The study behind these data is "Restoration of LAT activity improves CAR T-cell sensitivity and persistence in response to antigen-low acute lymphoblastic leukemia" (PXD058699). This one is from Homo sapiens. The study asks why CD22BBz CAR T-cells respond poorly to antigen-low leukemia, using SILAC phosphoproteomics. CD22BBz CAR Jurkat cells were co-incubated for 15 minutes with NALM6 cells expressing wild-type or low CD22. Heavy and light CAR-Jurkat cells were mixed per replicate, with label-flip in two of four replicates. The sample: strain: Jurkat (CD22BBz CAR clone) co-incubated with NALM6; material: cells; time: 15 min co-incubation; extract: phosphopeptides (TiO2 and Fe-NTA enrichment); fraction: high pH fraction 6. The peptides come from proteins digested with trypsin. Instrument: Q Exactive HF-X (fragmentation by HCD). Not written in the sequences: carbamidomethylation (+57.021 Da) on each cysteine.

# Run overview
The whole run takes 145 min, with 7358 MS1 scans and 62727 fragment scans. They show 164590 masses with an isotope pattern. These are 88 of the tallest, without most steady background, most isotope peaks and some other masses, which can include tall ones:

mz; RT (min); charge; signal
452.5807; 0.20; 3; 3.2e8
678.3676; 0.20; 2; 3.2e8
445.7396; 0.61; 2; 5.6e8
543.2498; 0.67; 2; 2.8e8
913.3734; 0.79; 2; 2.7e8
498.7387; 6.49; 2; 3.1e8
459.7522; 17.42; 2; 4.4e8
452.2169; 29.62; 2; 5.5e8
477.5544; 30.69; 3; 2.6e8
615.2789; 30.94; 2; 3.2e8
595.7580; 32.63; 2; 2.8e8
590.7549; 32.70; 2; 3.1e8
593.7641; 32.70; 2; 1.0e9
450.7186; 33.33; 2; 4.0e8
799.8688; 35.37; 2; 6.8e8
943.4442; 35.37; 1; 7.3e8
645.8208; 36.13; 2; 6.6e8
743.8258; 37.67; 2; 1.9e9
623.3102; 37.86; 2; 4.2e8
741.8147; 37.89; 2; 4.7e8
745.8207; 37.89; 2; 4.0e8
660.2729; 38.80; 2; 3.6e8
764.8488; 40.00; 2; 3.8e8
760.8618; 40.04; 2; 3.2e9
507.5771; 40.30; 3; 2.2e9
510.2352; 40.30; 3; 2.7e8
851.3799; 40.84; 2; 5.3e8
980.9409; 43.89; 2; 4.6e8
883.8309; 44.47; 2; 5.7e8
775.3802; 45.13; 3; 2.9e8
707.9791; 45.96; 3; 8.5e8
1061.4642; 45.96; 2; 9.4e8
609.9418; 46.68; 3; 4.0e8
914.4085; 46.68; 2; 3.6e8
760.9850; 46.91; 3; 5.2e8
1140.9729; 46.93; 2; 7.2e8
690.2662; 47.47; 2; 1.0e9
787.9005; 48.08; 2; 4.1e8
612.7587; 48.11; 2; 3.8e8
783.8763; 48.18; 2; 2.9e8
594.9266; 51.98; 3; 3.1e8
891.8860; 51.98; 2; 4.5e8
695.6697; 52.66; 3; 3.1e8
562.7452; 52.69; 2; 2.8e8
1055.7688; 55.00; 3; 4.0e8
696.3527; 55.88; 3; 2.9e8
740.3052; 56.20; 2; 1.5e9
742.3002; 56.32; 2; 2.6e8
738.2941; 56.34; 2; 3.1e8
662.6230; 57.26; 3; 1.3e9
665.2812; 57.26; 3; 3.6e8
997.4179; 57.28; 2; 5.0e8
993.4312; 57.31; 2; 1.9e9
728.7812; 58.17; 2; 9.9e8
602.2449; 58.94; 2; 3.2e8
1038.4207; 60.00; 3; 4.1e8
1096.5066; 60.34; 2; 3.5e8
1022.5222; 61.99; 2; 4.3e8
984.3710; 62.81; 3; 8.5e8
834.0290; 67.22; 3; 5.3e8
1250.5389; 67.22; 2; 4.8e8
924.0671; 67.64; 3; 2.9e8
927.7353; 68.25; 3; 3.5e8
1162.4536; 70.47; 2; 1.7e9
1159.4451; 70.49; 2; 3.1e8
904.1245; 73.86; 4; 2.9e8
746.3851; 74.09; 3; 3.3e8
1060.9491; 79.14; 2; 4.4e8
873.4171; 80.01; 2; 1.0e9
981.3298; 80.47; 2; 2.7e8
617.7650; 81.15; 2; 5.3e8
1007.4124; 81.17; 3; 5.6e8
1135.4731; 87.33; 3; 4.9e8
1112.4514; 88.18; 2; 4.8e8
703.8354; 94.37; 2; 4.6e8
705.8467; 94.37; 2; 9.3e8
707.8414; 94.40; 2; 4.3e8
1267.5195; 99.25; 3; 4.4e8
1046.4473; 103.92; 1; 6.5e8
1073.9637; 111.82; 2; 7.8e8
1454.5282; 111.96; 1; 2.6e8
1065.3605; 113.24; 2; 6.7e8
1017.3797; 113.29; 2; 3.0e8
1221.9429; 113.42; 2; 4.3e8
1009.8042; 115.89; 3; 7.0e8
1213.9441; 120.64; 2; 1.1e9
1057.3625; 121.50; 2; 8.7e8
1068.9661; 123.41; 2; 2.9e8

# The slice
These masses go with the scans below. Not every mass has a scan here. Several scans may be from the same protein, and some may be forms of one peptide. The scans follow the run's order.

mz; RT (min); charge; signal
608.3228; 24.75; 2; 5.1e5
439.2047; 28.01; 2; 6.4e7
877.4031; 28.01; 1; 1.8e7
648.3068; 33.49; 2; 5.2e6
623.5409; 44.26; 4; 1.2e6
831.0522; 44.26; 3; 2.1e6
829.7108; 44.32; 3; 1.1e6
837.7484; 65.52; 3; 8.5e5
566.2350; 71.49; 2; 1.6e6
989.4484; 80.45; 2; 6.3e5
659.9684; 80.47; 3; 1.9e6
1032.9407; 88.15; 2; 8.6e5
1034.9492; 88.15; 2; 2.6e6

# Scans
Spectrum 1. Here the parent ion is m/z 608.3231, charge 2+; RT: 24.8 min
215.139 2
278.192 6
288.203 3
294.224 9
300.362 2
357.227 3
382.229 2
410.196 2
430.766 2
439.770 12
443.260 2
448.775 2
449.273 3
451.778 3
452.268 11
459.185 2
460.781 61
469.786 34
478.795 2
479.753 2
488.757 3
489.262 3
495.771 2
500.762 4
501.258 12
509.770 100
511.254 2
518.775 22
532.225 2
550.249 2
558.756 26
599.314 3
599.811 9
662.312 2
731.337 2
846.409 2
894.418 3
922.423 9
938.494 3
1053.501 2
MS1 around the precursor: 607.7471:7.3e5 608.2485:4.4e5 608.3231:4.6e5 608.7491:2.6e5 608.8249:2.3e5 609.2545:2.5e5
Ion assignments: 294.224 y2, 599.314 prec-H2O++, 599.811 prec-NH3++, 922.423 b8, 938.494 y8, 1053.501 y9
Best hit: R[Label:13C(6)]DSLEEGELR[Label:13C(6)], probability 0.30; else another sequence or form, probability 0.70

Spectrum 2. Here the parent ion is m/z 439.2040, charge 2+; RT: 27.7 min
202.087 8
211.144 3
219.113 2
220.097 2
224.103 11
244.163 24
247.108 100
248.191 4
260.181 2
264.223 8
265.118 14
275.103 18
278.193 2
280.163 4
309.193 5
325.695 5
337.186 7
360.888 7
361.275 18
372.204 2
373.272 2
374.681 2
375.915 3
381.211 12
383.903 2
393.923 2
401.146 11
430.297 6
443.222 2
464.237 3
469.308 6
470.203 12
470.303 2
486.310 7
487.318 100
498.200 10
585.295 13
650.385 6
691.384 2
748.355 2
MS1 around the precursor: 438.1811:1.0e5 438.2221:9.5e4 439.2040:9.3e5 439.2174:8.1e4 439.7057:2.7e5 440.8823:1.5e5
Ion assignments: 211.144 PL internal, 244.163 y5-H3PO4++, 264.223 y2, 265.118 a2, 275.103 b2-H2O, 325.695 y6-H3PO4++, 361.275 y3, 374.681 y6++, 430.297 y4-H3PO4, 487.318 y5-H3PO4, 585.295 y5, 650.385 y6-H3PO4, 748.355 y6
Best hit: EYGS[Phospho]PLK[Label:2H(4)], probability 0.99

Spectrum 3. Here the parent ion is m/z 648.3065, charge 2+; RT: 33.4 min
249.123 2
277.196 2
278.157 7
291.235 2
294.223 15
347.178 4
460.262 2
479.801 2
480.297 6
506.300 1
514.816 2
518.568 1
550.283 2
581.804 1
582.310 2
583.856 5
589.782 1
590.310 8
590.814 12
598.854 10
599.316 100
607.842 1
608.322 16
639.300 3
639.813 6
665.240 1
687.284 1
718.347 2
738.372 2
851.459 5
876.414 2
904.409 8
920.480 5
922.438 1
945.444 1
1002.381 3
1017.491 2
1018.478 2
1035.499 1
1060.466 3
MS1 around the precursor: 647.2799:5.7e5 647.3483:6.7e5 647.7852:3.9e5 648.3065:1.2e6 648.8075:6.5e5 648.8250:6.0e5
Ion assignments: 277.196 y2-NH3, 278.157 b2, 294.223 y2, 347.178 b3-H3PO4, 460.262 b4-H3PO4, 599.316 prec-H3PO4++, 639.300 prec-H2O++, 687.284 b5, 718.347 b6-H3PO4, 738.372 y6, 851.459 y7, 904.409 b8-H3PO4, 920.480 y8-H3PO4, 1002.381 b8, 1017.491 b9-H3PO4, 1035.499 y9-H3PO4
Best hit: R[Label:13C(6)]DS[Phospho]LEEGELR[Label:13C(6)], probability 0.99

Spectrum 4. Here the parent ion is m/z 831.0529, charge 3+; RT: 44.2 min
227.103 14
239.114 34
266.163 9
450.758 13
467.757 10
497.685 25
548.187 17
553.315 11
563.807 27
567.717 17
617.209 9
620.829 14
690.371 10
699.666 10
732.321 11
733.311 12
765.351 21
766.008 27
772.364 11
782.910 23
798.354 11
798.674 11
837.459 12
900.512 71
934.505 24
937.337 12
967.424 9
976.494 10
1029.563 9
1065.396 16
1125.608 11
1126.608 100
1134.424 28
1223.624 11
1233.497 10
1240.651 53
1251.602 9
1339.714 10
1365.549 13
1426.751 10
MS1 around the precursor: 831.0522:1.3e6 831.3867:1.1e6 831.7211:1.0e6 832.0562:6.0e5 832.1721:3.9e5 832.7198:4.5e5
Ion assignments: 227.103 PE internal, 239.114 b2, 266.163 y2, 450.758 y8++, 497.685 b10++, 548.187 b5, 553.315 y5, 563.807 y10++, 567.717 b12-H2O++, 617.209 b6-H2O, 620.829 y11++, 690.371 y6, 900.512 y8, 937.337 b9, 967.424 b11-H3PO4, 1029.563 y9, 1065.396 b11, 1126.608 y10, 1134.424 b12-H2O, 1223.624 y11-NH3, 1233.497 b13-H2O, 1240.651 y11, 1339.714 y12, 1365.549 b14, 1426.751 y13
Best hit: THS[Phospho]AASSSQGASVNPEPLHSSLDK[Label:2H(4)], probability 0.90

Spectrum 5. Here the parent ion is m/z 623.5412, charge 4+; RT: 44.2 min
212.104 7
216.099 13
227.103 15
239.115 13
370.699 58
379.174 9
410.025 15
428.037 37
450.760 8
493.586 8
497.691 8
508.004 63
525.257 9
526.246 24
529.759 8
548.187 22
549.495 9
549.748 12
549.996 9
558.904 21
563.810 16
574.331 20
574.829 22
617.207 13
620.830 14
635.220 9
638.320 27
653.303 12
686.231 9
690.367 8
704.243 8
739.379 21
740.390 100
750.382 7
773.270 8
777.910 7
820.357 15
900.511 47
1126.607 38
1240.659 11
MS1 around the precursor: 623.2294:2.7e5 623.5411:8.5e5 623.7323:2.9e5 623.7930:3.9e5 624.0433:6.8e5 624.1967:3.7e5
Same neutral mass as scan 4, at another charge and at about the same time. The peaks in common include that scan's b5, b10++, y8, y8++, y10, y10++, y11 and y11++.
Ion assignments: 212.104 NP internal, 216.099 SQ internal, 227.103 PE internal, 239.115 b2, 379.174 b4-H3PO4, 450.760 y8++, 497.691 b10++, 548.187 b5, 563.810 y10++, 617.207 b6-H2O, 620.830 y11++, 635.220 b6, 704.243 b7-H2O, 740.390 y14-H2O++, 777.910 y15++, 900.511 y8, 1126.607 y10, 1240.659 y11
Best hit: THS[Phospho]AASSSQGASVNPEPLHSSLDK[Label:2H(4)], probability 0.85; else another sequence or form, probability 0.15

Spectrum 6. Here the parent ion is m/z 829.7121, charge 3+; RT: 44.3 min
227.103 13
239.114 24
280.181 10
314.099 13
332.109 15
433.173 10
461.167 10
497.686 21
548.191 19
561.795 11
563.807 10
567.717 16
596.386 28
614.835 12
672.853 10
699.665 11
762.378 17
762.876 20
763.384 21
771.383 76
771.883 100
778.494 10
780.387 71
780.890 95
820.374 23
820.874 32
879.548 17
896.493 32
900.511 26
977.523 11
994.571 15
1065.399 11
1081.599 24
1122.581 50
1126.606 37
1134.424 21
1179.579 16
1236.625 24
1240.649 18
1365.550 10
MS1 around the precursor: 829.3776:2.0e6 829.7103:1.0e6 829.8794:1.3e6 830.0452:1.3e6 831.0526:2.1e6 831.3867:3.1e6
Against scan 5, this peptide measures about 4.02 Da lighter. Recurring here: scan 5's b2, b5 and b10++. Shifted by that mass, divided by the ion's charge: that scan's y8 to 896.493, y10 to 1122.581, y10++ to 561.795, y11 to 1236.625.
Ion assignments: 239.114 b2, 497.686 b10++, 548.191 b5, 561.795 y10++, 567.717 b12-H2O++, 896.493 y8, 1065.399 b11, 1122.581 y10, 1134.424 b12-H2O, 1236.625 y11, 1365.550 b14
Best hit: THS[Phospho]AASSSQGASVNPEPLHSSLDK, probability 0.70; else THSAAS[Phospho]SSQGASVNPEPLHSSLDK, probability 0.10; else another sequence or form, probability 0.20
The doubt is over which residue is modified.

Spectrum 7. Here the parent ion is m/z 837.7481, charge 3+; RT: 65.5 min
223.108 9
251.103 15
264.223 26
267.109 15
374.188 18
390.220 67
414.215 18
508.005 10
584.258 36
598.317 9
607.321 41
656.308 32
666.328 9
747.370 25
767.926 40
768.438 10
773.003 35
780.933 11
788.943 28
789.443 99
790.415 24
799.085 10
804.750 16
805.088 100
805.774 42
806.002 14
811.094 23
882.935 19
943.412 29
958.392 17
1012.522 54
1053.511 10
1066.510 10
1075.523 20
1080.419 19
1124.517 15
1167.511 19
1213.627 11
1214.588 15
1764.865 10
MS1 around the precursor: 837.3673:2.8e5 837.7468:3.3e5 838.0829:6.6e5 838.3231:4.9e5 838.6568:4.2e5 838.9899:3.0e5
Ion assignments: 264.223 y2, 374.188 b6++, 390.220 b4-H3PO4, 666.328 y6, 747.370 b6, 805.088 prec-H3PO4+++, 882.935 y17++, 1012.522 y19++, 1075.523 b21-H3PO4++, 1124.517 b21++, 1214.588 y11, 1764.865 y17
Best hit: R[Label:13C(6)]GTS[Phospho]PR[Label:13C(6)]PPEGGLGYSQLGDDDLK[Label:2H(4)], probability 0.60; else another sequence or form, probability 0.40

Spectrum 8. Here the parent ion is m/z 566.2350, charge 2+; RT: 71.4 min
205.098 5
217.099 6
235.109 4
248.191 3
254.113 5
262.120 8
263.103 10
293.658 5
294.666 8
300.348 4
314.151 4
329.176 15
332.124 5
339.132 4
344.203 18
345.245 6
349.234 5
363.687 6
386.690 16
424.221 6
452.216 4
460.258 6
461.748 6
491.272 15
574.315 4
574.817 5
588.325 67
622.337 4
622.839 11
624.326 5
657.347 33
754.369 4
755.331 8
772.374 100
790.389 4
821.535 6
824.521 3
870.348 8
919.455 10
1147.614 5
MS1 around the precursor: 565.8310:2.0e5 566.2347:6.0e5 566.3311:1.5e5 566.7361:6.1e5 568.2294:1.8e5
Ion assignments: 205.098 GF internal, 235.109 FD-CO internal, 262.120 b3, 263.103 FD internal, 294.666 y4++, 329.176 y5-H3PO4++, 344.203 y2, 386.690 y6-H3PO4++, 491.272 y3, 588.325 y4, 657.347 y5-H3PO4, 755.331 y5, 772.374 y6-H3PO4, 870.348 y6
Best hit: GGFDS[Phospho]PFYR[Label:13C(6)], probability 0.99

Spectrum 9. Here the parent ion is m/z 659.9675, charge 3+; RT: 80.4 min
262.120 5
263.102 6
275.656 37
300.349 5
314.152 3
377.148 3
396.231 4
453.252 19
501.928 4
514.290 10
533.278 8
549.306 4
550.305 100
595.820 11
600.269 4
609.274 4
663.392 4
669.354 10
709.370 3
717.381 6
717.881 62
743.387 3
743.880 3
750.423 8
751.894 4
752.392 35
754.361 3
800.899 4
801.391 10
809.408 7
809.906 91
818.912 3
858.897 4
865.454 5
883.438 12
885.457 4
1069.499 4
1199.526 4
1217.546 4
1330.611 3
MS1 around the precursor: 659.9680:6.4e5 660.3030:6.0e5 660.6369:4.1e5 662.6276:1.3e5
Ion assignments: 262.120 b3, 263.102 FD internal, 275.656 y5++, 377.148 b4, 396.231 y3, 453.252 y4, 514.290 y9++, 533.278 y5-NH3, 550.305 y5, 595.820 y10++, 609.274 b11-H3PO4++, 663.392 y6, 669.354 y11++, 709.370 y12-NH3++, 717.881 y12++, 750.423 y7, 752.392 y13-H3PO4++, 801.391 y13++, 809.906 y14-H3PO4++, 858.897 y14++, 865.454 y8, 883.438 y15-H3PO4++, 1217.546 b11-H3PO4, 1330.611 b12-H3PO4
Best hit: GGFDS[Phospho]PFYR[Label:13C(6)]DSLPGSQR[Label:13C(6)], probability 0.99

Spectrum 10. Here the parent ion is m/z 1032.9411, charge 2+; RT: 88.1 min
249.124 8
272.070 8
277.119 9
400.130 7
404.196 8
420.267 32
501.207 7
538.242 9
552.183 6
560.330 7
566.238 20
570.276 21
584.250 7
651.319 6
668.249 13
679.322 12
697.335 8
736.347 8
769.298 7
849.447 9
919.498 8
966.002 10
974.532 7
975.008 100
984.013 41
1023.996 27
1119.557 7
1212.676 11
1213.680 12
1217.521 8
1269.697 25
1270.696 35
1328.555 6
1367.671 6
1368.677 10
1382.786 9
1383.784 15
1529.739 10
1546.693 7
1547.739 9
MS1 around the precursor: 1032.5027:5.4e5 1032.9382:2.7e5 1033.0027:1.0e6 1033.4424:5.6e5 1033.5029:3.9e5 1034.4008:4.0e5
Ion assignments: 272.070 b2-H2O, 400.130 b3-H2O, 404.196 y3, 570.276 y5-H3PO4, 668.249 y5, 769.298 y6, 1119.557 y10-H3PO4, 1217.521 y10, 1328.555 y11-H2O, 1546.693 y13
Best hit: ECQTSLETSIFTPS[Phospho]PCK, probability 0.90

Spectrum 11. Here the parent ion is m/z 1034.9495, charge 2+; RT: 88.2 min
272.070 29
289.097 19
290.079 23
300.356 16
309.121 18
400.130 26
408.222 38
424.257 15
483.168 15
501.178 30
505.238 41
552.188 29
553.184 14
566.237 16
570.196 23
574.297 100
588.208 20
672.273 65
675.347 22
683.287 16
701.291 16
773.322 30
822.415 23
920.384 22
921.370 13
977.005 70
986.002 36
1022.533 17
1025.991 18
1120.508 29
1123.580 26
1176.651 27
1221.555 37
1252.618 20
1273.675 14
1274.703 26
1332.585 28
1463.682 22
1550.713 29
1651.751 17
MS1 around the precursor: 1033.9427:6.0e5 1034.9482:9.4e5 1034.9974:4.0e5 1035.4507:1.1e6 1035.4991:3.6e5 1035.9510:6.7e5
Relative to scan 10, the neutral mass is about 4.02 Da heavier. Shifted by that mass: scan 10's y3 to 408.222, y5 to 672.273, y6 to 773.322, y10 to 1221.555, y13 to 1550.713.
Ion assignments: 272.070 b2-H2O, 289.097 CQ internal, 290.079 b2, 400.130 b3-H2O, 408.222 y3, 501.178 b4-H2O, 574.297 y5-H3PO4, 588.208 b5-H2O, 672.273 y5, 675.347 y6-H3PO4, 701.291 b6-H2O, 773.322 y6, 822.415 y7-H3PO4, 920.384 y7, 1022.533 y9-H3PO4, 1120.508 y9, 1123.580 y10-H3PO4, 1221.555 y10, 1252.618 y11-H3PO4, 1332.585 y11-H2O, 1463.682 y12, 1550.713 y13, 1651.751 y14
Best hit: ECQTSLETSIFTPS[Phospho]PCK[Label:2H(4)], probability 0.99

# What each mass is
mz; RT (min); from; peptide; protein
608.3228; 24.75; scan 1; R[Label:13C(6)]DSLEEGELR[Label:13C(6)] (only a guess); CDK11B (or a close relative), if the peptide is right
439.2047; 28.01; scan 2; EYGS[Phospho]PLK[Label:2H(4)]; CDK11B (or a close relative)
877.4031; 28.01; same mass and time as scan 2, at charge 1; EYGS[Phospho]PLK[Label:2H(4)]; CDK11B (or a close relative)
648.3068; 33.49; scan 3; R[Label:13C(6)]DS[Phospho]LEEGELR[Label:13C(6)]; CDK11B (or a close relative)
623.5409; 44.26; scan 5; THS[Phospho]AASSSQGASVNPEPLHSSLDK[Label:2H(4)]; TSC1
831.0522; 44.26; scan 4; THS[Phospho]AASSSQGASVNPEPLHSSLDK[Label:2H(4)]; TSC1
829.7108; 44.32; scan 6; THS[Phospho]AASSSQGASVNPEPLHSSLDK (uncertain); TSC1, if the peptide is right
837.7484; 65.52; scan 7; R[Label:13C(6)]GTS[Phospho]PR[Label:13C(6)]PPEGGLGYSQLGDDDLK[Label:2H(4)] (uncertain); CDK11B (or a close relative), if the peptide is right
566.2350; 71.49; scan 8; GGFDS[Phospho]PFYR[Label:13C(6)]; TSC1
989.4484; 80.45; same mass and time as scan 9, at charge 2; GGFDS[Phospho]PFYR[Label:13C(6)]DSLPGSQR[Label:13C(6)]; TSC1
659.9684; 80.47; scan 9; GGFDS[Phospho]PFYR[Label:13C(6)]DSLPGSQR[Label:13C(6)]; TSC1
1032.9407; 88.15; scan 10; ECQTSLETSIFTPS[Phospho]PCK; TSC1
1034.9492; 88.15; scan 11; ECQTSLETSIFTPS[Phospho]PCK[Label:2H(4)]; TSC1

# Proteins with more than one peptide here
- Scans 2 and 3: 2 peptides of Cyclin-dependent kinase 11B (CDK11B, P21127). These scans cover residues 45-54 and 586-592 of its 795 residues. Each could also come from a close relative. Scans 1 and 7 may belong here too.
- Scans 4, 5, 8, 9, 10 and 11: 4 peptides of Hamartin (TSC1, Q92574). These scans cover residues 501-517, 519-542 and 571-587 of its 1164 residues. Scan 6 may belong here too.